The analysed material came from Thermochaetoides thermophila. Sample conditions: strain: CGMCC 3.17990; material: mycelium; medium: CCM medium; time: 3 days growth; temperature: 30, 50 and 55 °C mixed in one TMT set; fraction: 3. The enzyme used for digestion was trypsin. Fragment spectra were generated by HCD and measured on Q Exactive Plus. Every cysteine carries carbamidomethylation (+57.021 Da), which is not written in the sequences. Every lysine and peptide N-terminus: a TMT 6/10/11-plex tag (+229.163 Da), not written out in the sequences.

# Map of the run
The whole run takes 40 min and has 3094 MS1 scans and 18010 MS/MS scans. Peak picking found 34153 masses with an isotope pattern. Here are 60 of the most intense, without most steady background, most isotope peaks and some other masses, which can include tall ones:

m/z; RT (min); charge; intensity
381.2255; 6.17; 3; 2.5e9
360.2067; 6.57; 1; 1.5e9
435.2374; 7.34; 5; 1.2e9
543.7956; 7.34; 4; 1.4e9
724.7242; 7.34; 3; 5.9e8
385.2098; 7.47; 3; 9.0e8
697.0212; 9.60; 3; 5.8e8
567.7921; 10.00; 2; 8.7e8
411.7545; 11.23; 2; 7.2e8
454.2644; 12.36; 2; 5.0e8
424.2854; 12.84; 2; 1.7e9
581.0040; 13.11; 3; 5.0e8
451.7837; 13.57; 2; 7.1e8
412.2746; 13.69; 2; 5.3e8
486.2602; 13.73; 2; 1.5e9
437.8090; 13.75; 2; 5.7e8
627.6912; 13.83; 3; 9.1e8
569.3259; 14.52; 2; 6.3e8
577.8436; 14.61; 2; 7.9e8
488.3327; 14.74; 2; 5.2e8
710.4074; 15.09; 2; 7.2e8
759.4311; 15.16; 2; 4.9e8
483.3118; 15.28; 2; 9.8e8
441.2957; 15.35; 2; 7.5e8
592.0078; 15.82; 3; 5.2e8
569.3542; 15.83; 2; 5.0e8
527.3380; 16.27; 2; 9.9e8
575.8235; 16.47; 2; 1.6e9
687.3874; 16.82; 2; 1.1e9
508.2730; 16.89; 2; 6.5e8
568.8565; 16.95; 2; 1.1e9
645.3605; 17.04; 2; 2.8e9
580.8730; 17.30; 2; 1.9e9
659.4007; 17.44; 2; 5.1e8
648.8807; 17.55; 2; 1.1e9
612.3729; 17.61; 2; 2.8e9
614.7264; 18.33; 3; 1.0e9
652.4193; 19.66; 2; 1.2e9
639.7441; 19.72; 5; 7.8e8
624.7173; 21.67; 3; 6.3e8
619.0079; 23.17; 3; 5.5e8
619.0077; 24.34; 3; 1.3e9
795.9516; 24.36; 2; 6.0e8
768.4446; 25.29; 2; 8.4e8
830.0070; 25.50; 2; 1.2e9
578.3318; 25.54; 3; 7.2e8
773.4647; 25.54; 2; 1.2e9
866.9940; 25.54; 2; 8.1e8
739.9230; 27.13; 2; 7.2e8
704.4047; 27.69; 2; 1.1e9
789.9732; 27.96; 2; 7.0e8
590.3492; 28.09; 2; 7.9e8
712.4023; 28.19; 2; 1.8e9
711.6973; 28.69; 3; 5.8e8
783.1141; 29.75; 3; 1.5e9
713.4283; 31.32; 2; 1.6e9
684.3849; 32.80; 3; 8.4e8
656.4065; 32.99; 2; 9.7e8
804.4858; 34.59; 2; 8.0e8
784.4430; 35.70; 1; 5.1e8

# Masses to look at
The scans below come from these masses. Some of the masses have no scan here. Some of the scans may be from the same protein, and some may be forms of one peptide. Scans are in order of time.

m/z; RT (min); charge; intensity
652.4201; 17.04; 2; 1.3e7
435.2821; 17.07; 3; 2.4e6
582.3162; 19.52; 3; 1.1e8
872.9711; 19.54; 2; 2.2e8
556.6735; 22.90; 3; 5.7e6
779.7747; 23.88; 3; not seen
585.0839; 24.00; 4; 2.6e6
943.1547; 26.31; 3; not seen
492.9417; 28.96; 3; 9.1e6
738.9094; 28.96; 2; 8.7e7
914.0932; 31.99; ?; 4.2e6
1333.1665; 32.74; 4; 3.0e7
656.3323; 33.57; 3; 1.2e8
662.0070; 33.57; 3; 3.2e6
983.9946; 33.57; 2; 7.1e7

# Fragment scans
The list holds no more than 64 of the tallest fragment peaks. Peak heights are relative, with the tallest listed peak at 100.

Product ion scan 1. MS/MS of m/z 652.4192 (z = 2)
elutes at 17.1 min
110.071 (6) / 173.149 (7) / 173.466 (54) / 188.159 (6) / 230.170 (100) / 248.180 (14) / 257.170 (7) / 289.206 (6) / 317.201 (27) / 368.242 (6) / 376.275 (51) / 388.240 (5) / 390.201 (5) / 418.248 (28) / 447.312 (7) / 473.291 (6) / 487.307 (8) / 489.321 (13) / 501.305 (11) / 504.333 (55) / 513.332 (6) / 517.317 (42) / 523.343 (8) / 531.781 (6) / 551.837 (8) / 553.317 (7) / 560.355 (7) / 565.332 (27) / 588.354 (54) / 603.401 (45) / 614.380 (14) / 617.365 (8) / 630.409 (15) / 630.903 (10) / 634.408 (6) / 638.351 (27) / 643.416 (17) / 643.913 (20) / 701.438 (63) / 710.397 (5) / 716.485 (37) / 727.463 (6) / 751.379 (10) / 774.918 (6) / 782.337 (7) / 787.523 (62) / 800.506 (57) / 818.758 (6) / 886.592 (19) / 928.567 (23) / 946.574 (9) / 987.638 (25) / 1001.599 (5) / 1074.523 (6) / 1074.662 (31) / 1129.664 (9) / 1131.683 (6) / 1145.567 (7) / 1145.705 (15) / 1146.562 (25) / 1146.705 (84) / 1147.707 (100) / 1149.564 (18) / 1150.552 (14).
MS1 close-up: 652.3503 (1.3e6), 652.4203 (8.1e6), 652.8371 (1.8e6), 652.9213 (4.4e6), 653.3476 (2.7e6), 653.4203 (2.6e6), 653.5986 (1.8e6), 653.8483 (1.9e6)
Candidates, best first:
1. STVALVQK (prob. 99%)
Protein: Putative cytochrome c oxidase assembly protein (CTHT_0043040, G0SAP7, Chaetomium thermophilum)
Annotated peaks: 376.275 (y1), 504.333 (y2), 603.401 (y3), 716.485 (y4), 787.523 (y5), 886.592 (y6), 987.638 (y7), 317.201 (b1), 418.248 (b2), 517.317 (b3), 588.354 (b4), 701.438 (b5), 800.506 (b6), 928.567 (b7), 487.307 (y2-NH3), 289.206 (a1), 489.321 (a3), 560.355 (a4), 643.416 (precursor-H2O 2+), 643.913 (precursor-NH3 2+), 230.170 (whole tag)

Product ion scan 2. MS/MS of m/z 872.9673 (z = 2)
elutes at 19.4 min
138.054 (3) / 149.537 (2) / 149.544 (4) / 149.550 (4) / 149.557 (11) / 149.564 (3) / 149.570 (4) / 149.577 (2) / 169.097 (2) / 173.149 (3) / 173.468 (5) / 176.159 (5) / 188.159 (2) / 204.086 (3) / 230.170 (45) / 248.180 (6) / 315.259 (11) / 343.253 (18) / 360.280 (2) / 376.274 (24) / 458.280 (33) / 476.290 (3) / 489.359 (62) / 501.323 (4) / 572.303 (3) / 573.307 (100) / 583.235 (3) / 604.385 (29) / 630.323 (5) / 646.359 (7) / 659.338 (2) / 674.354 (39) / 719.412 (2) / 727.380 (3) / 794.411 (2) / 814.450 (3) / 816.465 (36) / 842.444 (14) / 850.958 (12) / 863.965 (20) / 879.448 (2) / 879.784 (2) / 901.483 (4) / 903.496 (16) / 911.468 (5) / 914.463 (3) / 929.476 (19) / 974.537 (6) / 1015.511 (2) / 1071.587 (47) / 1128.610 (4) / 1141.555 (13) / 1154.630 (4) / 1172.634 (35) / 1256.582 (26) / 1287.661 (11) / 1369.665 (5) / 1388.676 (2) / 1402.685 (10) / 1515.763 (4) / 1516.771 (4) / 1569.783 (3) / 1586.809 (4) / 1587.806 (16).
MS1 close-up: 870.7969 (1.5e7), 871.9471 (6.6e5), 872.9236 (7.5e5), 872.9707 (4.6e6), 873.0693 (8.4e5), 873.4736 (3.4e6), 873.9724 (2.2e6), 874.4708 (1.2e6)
Candidates, best first:
1. IDDTPASPDDLK (prob. 99%)
Protein: Calnexin-like protein (CTHT_0053590, G0SBH4, Chaetomium thermophilum)
Annotated peaks: 376.274 (y1), 489.359 (y2), 604.385 (y3), 719.412 (y4), 816.465 (y5), 903.496 (y6), 974.537 (y7), 1071.587 (y8), 1172.634 (y9), 1287.661 (y10), 1402.685 (y11), 343.253 (b1), 458.280 (b2), 573.307 (b3), 674.354 (b4), 842.444 (b6), 929.476 (b7), 1141.555 (b9), 1256.582 (b10), 1369.665 (b11), 1154.630 (y9-H2O), 911.468 (b7-H2O), 315.259 (a1), 646.359 (a4), 814.450 (a6), 901.483 (a7), 863.965 (precursor-H2O 2+), 169.097 (PA internal), 583.235 (PASPDD internal), 230.170 (whole tag)

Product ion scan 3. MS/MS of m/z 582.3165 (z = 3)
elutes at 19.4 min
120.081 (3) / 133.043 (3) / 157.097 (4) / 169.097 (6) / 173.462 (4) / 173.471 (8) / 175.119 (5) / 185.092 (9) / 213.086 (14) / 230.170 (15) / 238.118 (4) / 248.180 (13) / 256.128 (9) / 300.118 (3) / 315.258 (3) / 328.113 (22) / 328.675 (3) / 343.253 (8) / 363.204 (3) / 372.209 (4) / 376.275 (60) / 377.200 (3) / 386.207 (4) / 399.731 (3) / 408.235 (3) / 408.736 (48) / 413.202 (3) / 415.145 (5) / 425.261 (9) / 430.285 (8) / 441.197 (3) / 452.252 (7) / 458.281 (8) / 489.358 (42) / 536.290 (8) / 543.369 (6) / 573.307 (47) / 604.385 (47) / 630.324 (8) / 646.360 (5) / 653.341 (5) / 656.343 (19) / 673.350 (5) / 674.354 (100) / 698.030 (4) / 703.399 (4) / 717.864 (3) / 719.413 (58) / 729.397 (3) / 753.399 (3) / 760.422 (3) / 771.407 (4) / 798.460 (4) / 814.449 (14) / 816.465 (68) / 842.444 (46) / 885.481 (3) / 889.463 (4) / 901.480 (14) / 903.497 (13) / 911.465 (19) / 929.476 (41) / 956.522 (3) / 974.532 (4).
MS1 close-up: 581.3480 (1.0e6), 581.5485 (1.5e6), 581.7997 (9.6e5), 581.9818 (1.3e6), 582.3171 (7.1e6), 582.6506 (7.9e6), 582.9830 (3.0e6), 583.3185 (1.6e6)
The same neutral mass as scan 2, in a different charge state and at about the same time. The peaks in common include that scan's b7, y1, y2, y3, y4, y5, y6 and y7.
Candidates, best first:
1. IDDTPASPDDLK (prob. 99%)
Protein: Calnexin-like protein (CTHT_0053590, G0SBH4, Chaetomium thermophilum)
Annotated peaks: 376.275 (y1), 489.358 (y2), 604.385 (y3), 719.413 (y4), 816.465 (y5), 408.736 (y5 2+), 903.497 (y6), 452.252 (y6 2+), 974.532 (y7), 343.253 (b1), 458.281 (b2), 573.307 (b3), 674.354 (b4), 771.407 (b5), 842.444 (b6), 929.476 (b7), 798.460 (y5-H2O), 399.731 (y5-H2O 2+), 885.481 (y6-H2O), 956.522 (y7-H2O), 656.343 (b4-H2O), 753.399 (b5-H2O), 911.465 (b7-H2O), 315.258 (a1), 430.285 (a2), 646.360 (a4), 814.449 (a6), 901.480 (a7), 157.097 (SP-CO internal), 169.097 (PA internal), 185.092 (SP internal), 213.086 (PD internal), 238.118 (PAS-H2O internal), 256.128 (PAS internal), 300.118 (SPD internal), 328.113 (PDD internal), 415.145 (SPDD internal), 441.197 (PDDL internal), 230.170 (whole tag)

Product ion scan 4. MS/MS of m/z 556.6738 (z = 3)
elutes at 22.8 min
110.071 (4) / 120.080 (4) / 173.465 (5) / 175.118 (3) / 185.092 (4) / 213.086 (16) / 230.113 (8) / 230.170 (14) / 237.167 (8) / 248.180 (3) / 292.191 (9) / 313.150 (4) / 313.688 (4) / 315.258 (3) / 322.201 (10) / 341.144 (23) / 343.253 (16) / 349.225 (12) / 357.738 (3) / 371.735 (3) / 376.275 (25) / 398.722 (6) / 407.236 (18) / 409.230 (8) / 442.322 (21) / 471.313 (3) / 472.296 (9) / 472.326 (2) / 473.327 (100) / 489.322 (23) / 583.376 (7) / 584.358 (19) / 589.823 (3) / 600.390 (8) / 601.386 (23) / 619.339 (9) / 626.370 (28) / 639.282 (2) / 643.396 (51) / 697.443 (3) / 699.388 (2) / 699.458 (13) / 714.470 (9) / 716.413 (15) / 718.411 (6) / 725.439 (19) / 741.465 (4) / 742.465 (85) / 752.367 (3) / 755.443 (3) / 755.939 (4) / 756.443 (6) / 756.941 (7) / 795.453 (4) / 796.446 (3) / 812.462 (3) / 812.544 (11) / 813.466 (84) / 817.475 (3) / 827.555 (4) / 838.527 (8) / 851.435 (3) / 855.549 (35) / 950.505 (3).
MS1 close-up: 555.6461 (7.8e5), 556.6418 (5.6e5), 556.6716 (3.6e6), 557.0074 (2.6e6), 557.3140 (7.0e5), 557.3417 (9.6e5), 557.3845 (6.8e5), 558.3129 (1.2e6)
Candidates, best first: no peptide assigned

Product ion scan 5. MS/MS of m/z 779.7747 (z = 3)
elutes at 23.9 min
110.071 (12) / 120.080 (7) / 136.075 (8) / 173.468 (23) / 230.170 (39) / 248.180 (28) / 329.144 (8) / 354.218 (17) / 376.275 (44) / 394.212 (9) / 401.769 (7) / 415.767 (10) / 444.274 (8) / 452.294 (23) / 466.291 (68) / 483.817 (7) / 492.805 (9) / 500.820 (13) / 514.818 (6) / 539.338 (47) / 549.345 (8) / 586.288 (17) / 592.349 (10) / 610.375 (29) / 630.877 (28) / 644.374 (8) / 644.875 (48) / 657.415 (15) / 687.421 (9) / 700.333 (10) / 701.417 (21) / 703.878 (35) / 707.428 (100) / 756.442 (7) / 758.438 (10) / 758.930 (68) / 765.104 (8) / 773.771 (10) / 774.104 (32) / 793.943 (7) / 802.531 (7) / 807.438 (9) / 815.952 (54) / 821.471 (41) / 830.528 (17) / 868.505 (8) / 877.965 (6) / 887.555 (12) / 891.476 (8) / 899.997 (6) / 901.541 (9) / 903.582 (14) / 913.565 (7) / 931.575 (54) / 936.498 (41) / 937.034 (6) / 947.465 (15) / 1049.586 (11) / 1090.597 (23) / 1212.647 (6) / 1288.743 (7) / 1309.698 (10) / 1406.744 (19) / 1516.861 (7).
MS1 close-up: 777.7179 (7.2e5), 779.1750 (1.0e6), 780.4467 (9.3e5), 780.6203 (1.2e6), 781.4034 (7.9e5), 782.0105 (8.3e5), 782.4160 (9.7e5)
Candidates, best first:
1. GKWTPPYIDNPAYK (prob. 99%)
Protein: Calnexin-like protein (CTHT_0053590, G0SBH4, Chaetomium thermophilum)
Annotated peaks: 376.275 (y1), 539.338 (y2), 610.375 (y3), 707.428 (y4), 354.218 (y4 2+), 821.471 (y5), 936.498 (y6), 1049.586 (y7), 1212.647 (y8), 1309.698 (y9), 1406.744 (y10), 703.878 (y10 2+), 830.528 (b3), 415.767 (b3 2+), 931.575 (b4), 466.291 (b4 2+), 514.818 (b5 2+), 1288.743 (b7), 644.875 (b7 2+), 701.417 (b8 2+), 1516.861 (b9), 758.930 (b9 2+), 815.952 (b10 2+), 899.997 (b12 2+), 913.565 (b4-H2O), 807.438 (b10-NH3 2+), 891.476 (b12-NH3 2+), 802.531 (a3), 903.582 (a4), 773.771 (precursor-H2O 3+), 774.104 (precursor-NH3 3+), 586.288 (PPYID internal), 700.333 (PPYIDN internal), 136.075 (Y immonium), 230.170 (whole tag)

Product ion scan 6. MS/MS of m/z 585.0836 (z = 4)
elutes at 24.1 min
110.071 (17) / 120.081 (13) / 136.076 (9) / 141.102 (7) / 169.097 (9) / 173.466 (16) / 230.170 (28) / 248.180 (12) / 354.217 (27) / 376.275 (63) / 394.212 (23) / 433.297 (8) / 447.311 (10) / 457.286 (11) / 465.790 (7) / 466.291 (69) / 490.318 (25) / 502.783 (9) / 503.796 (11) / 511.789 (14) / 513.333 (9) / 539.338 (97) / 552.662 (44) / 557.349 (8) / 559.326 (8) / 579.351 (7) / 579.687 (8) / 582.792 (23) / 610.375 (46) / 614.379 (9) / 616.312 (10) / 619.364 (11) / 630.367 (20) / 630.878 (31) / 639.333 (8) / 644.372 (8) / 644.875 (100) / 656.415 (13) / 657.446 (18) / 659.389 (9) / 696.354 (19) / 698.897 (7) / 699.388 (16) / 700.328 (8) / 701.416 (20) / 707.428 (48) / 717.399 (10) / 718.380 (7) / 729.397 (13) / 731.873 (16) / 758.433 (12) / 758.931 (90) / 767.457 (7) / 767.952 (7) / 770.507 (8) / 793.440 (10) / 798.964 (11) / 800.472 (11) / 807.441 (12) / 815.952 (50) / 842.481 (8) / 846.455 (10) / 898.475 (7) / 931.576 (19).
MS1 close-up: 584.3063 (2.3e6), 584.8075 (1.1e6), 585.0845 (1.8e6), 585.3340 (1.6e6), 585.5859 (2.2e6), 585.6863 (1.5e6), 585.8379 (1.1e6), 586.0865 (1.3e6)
The same neutral mass as scan 5, in a different charge state and at about the same time. Recurring here: that scan's b8 2+, b9 2+, b10 2+, y1, y2, y3, y4 and y4 2+.
Candidates, best first:
1. GKWTPPYIDNPAYK (prob. 99%)
Protein: Calnexin-like protein (CTHT_0053590, G0SBH4, Chaetomium thermophilum)
Annotated peaks: 376.275 (y1), 539.338 (y2), 610.375 (y3), 707.428 (y4), 354.217 (y4 2+), 931.576 (b4), 466.291 (b4 2+), 644.875 (b7 2+), 701.416 (b8 2+), 758.931 (b9 2+), 815.952 (b10 2+), 457.286 (b4-H2O 2+), 807.441 (b10-NH3 2+), 141.102 (PA-CO internal), 169.097 (PA internal), 700.328 (PPYIDN internal), 136.076 (Y immonium), 230.170 (whole tag)

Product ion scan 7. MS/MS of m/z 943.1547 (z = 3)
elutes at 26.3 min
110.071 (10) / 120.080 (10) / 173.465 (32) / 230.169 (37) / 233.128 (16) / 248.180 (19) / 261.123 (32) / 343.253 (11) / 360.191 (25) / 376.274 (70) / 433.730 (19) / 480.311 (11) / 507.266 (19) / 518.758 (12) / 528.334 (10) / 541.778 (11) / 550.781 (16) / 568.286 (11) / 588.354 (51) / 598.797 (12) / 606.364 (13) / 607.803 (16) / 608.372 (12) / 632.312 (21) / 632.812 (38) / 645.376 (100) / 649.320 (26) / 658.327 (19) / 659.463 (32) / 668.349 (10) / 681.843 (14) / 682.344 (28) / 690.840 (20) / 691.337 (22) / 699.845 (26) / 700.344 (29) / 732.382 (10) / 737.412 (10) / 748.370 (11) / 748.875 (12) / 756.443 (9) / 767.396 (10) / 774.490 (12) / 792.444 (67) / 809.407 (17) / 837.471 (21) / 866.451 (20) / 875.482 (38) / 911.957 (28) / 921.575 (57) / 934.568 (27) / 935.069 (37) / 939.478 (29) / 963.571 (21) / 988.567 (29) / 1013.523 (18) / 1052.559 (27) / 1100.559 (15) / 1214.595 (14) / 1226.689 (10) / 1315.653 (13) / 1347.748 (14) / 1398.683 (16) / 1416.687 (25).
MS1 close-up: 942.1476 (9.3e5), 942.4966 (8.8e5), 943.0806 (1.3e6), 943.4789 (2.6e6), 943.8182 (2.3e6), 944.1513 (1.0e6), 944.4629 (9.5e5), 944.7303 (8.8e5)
Candidates, best first:
1. LHQEEFSNTTPYVIM(ox)FGPDK (prob. 90%)
Protein: Calnexin-like protein (CTHT_0053590, G0SBH4, Chaetomium thermophilum)
Annotated peaks: 376.274 (y1), 588.354 (y3), 645.376 (y4), 792.444 (y5), 939.478 (y6), 1052.559 (y7), 343.253 (b1), 480.311 (b2), 608.372 (b3), 737.412 (b4), 866.451 (b5), 433.730 (b5 2+), 1013.523 (b6), 507.266 (b6 2+), 1100.559 (b7), 550.781 (b7 2+), 1214.595 (b8), 607.803 (b8 2+), 1315.653 (b9), 658.327 (b9 2+), 1416.687 (b10), 875.482 (y6-CH4SO), 988.567 (y7-CH4SO), 1347.748 (y10-CH4SO), 541.778 (b7-H2O 2+), 598.797 (b8-H2O 2+), 649.320 (b9-H2O 2+), 1398.683 (b10-H2O), 699.845 (b10-H2O 2+), 748.370 (b11-H2O 2+), 233.128 (PY-CO internal), 261.123 (PY internal), 360.191 (PYV internal), 110.071 (H immonium), 120.080 (F immonium), 230.169 (whole tag), 700.344 (b10-H2O 2+ 13C), 748.875 (b11-H2O 2+ 13C)

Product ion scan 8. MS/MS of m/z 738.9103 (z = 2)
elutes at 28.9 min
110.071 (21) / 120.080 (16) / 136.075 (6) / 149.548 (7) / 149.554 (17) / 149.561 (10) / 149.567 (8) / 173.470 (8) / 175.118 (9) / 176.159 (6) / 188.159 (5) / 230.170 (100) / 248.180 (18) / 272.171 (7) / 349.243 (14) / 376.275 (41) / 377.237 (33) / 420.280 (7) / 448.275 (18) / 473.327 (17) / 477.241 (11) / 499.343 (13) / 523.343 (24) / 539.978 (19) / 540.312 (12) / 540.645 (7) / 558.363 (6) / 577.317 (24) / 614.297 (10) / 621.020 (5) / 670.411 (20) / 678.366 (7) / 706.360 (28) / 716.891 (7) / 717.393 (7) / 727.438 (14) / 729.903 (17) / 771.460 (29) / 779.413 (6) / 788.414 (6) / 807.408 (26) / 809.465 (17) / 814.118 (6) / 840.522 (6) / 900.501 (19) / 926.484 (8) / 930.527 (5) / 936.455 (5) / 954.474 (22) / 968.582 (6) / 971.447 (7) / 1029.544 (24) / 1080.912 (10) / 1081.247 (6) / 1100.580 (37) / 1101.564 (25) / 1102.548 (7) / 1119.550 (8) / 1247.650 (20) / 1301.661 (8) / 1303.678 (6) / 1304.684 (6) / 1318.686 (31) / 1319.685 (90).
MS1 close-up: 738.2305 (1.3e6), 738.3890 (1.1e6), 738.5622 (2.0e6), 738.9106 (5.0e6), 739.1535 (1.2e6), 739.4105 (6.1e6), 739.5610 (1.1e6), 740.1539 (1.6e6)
Candidates, best first:
1. FAEETFFK (prob. 99%)
Protein: Calnexin-like protein (CTHT_0053590, G0SBH4, Chaetomium thermophilum)
Annotated peaks: 376.275 (y1), 523.343 (y2), 670.411 (y3), 771.460 (y4), 900.501 (y5), 1029.544 (y6), 1100.580 (y7), 377.237 (b1), 448.275 (b2), 577.317 (b3), 706.360 (b4), 807.408 (b5), 954.474 (b6), 349.243 (a1), 420.280 (a2), 678.366 (a4), 779.413 (a5), 926.484 (a6), 729.903 (precursor-H2O 2+), 120.080 (F immonium), 230.170 (whole tag)

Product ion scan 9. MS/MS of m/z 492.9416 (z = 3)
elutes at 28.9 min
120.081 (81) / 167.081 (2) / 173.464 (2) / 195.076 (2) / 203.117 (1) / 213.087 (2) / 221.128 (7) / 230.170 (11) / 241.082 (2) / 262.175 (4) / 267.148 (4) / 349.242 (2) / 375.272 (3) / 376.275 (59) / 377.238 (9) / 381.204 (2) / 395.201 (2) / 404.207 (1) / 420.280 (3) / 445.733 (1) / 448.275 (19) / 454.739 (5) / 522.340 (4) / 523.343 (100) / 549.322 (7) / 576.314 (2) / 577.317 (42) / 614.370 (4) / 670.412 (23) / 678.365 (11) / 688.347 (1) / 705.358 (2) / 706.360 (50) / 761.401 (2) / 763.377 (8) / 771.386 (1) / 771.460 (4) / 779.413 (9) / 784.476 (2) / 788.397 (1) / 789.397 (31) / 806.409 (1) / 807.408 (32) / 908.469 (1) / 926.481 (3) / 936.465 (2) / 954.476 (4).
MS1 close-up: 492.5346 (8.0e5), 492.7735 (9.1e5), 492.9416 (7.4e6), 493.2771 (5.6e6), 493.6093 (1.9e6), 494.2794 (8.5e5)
The same neutral mass as scan 8, in a different charge state and at about the same time. Shared peaks include that scan's b3, b4, b5, b6, y1, y2, y3 and y4.
Candidates, best first:
1. FAEETFFK (prob. 99%)
Protein: Calnexin-like protein (CTHT_0053590, G0SBH4, Chaetomium thermophilum)
Annotated peaks: 376.275 (y1), 523.343 (y2), 262.175 (y2 2+), 670.412 (y3), 771.460 (y4), 377.238 (b1), 448.275 (b2), 577.317 (b3), 706.360 (b4), 807.408 (b5), 954.476 (b6), 688.347 (b4-H2O), 789.397 (b5-H2O), 936.465 (b6-H2O), 349.242 (a1), 420.280 (a2), 549.322 (a3), 678.365 (a4), 779.413 (a5), 926.481 (a6), 120.081 (F immonium), 230.170 (whole tag)

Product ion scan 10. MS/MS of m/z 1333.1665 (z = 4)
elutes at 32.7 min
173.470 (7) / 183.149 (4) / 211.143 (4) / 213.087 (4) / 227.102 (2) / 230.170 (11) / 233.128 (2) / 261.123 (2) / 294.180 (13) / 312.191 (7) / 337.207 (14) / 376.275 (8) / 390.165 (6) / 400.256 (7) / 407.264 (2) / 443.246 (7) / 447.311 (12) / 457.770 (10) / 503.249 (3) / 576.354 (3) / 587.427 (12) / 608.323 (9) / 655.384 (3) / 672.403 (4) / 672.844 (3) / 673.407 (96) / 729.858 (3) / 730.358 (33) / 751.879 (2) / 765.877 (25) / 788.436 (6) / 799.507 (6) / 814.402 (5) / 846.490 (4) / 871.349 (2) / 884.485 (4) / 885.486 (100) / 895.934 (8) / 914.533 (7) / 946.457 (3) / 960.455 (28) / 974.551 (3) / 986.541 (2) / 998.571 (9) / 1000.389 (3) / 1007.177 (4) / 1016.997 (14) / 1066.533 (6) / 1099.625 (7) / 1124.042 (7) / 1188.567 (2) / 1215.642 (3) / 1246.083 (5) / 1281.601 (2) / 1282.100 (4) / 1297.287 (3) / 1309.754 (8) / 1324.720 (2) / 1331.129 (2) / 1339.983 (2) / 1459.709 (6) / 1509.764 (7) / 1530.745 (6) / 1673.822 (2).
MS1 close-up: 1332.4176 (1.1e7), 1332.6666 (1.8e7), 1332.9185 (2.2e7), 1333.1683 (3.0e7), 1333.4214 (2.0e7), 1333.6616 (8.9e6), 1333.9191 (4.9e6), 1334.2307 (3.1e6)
Candidates, best first:
1. KPDDWDEDAPYEIVDEDAVKPDDWLEDEPLTIPDPEAK isolated at M+3 (prob. 99%)
Protein: Calnexin-like protein (CTHT_0053590, G0SBH4, Chaetomium thermophilum)
Annotated peaks: 376.275 (y1), 447.311 (y2), 576.354 (y3), 673.407 (y4), 337.207 (y4 2+), 788.436 (y5), 885.486 (y6), 443.246 (y6 2+), 998.571 (y7), 1099.625 (y8), 1309.754 (y10), 655.384 (y10 2+), 587.427 (b1), 799.507 (b3), 400.256 (b3 2+), 914.533 (b4), 457.770 (b4 2+), 1215.642 (b6), 608.323 (b6 2+), 672.844 (b7 2+), 1459.709 (b8), 730.358 (b8 2+), 1530.745 (b9), 765.877 (b9 2+), 814.402 (b10 2+), 895.934 (b11 2+), 960.455 (b12 2+), 1016.997 (b13 2+), 1066.533 (b14 2+), 1124.042 (b15 2+), 1188.567 (b16 2+), 1246.083 (b17 2+), 1281.601 (b18 2+), 1331.129 (b19 2+), 1509.764 (b20 2+), 183.149 (PL-CO internal), 211.143 (PL internal), 213.087 (PD internal), 227.102 (EP internal), 233.128 (PY-CO internal), 261.123 (PY internal), 294.180 (PLT-H2O internal), 312.191 (PLT internal), 390.165 (PYE internal), 503.249 (PYEI internal), 230.170 (whole tag), 1282.100 (b18 2+ 13C)

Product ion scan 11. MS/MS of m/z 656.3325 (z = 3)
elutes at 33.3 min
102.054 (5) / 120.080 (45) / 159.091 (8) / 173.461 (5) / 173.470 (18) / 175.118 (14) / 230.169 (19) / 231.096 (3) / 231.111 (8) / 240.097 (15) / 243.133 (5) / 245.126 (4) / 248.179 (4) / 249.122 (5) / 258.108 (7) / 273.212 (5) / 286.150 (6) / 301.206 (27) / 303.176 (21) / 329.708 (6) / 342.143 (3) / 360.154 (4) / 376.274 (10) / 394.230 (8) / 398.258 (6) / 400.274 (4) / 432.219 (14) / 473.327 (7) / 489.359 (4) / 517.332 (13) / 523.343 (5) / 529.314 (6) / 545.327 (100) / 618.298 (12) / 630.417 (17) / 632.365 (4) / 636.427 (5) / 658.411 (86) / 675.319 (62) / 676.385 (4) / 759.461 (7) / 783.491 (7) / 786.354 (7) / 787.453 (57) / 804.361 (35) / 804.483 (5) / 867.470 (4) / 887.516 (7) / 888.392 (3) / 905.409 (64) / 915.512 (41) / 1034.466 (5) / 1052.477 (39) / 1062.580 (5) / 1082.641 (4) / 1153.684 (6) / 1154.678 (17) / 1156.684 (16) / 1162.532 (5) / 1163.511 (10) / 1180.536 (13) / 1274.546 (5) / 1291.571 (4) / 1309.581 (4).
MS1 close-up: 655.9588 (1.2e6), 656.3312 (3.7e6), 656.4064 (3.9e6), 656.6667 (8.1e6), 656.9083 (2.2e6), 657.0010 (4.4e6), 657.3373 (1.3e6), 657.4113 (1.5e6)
Candidates, best first:
1. APFIEQFTEGWEQR (prob. 99%)
Protein: Calnexin-like protein (CTHT_0053590, G0SBH4, Chaetomium thermophilum)
Annotated peaks: 175.118 (y1), 303.176 (y2), 432.219 (y3), 618.298 (y4), 675.319 (y5), 804.361 (y6), 905.409 (y7), 1052.477 (y8), 1180.536 (y9), 1309.581 (y10), 301.206 (b1), 398.258 (b2), 545.327 (b3), 658.411 (b4), 787.453 (b5), 915.512 (b6), 1062.580 (b7), 286.150 (y2-NH3), 786.354 (y6-H2O), 1034.466 (y8-H2O), 1162.532 (y9-H2O), 1163.511 (y9-NH3), 1291.571 (y10-H2O), 273.212 (a1), 517.332 (a3), 630.417 (a4), 759.461 (a5), 887.516 (a6), 231.096 (TE internal), 231.111 (FT-H2O internal), 240.097 (EQ-H2O internal), 243.133 (IE internal), 245.126 (PF internal), 249.122 (FT internal), 258.108 (EQ internal), 102.054 (E immonium), 120.080 (F immonium), 159.091 (W immonium), 230.169 (whole tag)
Another precursor seems to contribute: GIEFLFK (2+), giving 376.274 (y1), 400.274 (b2), 523.343 (y2), 529.314 (b3), 636.427 (y3), 676.385 (b4), 783.491 (y4)

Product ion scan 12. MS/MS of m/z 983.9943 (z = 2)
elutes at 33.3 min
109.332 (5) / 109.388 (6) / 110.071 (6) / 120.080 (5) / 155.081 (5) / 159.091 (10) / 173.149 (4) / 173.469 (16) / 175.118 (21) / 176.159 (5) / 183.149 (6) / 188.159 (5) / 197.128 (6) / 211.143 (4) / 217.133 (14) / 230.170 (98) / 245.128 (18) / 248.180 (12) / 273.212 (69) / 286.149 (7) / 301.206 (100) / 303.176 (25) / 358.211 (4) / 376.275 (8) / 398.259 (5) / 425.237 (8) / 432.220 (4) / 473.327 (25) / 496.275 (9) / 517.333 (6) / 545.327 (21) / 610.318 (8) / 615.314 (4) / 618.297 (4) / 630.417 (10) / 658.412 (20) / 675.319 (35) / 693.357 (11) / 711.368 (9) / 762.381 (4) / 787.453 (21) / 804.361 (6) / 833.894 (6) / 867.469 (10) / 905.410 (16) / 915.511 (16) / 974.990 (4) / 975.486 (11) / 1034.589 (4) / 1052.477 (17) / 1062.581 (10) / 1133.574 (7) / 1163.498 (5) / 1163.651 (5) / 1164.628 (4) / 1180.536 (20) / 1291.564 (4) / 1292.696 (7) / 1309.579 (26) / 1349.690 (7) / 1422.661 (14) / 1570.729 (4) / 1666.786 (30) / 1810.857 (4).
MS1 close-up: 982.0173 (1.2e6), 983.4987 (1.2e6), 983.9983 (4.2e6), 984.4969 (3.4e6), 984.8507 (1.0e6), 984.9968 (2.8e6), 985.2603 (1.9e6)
The same neutral mass as scan 11, in a different charge state and at about the same time. Recurring here: scan 11's y3, y4, y5, y6, y7, y8, y9 and y10.
Candidates, best first:
1. APFIEQFTEGWEQR (prob. 99%)
Protein: Calnexin-like protein (CTHT_0053590, G0SBH4, Chaetomium thermophilum)
Annotated peaks: 175.118 (y1), 303.176 (y2), 432.220 (y3), 618.297 (y4), 675.319 (y5), 804.361 (y6), 905.410 (y7), 1052.477 (y8), 1180.536 (y9), 1309.579 (y10), 1422.661 (y11), 1666.786 (y13), 833.894 (y13 2+), 301.206 (b1), 398.259 (b2), 545.327 (b3), 658.412 (b4), 787.453 (b5), 915.511 (b6), 1062.581 (b7), 1349.690 (b10), 286.149 (y2-NH3), 1291.564 (y10-H2O), 273.212 (a1), 517.333 (a3), 630.417 (a4), 1034.589 (a7), 974.990 (precursor-H2O 2+), 975.486 (precursor-NH3 2+), 217.133 (PF-CO internal), 245.128 (PF internal), 358.211 (PFI internal), 615.314 (PFIEQ internal), 762.381 (PFIEQF internal), 120.080 (F immonium), 159.091 (W immonium), 230.170 (whole tag)

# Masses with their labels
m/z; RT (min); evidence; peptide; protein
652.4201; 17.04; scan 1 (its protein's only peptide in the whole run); STVALVQK; Putative cytochrome c oxidase assembly protein (G0SAP7) (rests on one peptide)
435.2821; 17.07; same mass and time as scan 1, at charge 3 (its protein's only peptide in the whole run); STVALVQK; Putative cytochrome c oxidase assembly protein (G0SAP7) (rests on one peptide)
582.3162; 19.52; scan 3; IDDTPASPDDLK; Calnexin-like protein (G0SBH4)
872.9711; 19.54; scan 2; IDDTPASPDDLK; Calnexin-like protein (G0SBH4)
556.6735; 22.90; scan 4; no label; -
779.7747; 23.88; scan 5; GKWTPPYIDNPAYK; Calnexin-like protein (G0SBH4)
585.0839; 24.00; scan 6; GKWTPPYIDNPAYK; Calnexin-like protein (G0SBH4)
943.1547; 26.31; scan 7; LHQEEFSNTTPYVIM(ox)FGPDK; Calnexin-like protein (G0SBH4)
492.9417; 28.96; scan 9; FAEETFFK; Calnexin-like protein (G0SBH4)
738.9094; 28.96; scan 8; FAEETFFK; Calnexin-like protein (G0SBH4)
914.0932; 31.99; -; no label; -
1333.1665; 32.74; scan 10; KPDDWDEDAPYEIVDEDAVKPDDWLEDEPLTIPDPEAK isolated at M+3; Calnexin-like protein (G0SBH4)
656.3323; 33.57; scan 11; APFIEQFTEGWEQR; Calnexin-like protein (G0SBH4)
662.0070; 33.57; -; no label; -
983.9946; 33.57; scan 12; APFIEQFTEGWEQR; Calnexin-like protein (G0SBH4)

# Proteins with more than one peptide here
- Scans 2, 3, 5, 6, 7, 8, 9, 10, 11 and 12: 6 peptides of Calnexin-like protein (CTHT_0053590, G0SBH4, Chaetomium thermophilum). These scans cover residues 60-73, 167-186, 289-326, 370-383, 439-446 and 462-473 of its 575 residues.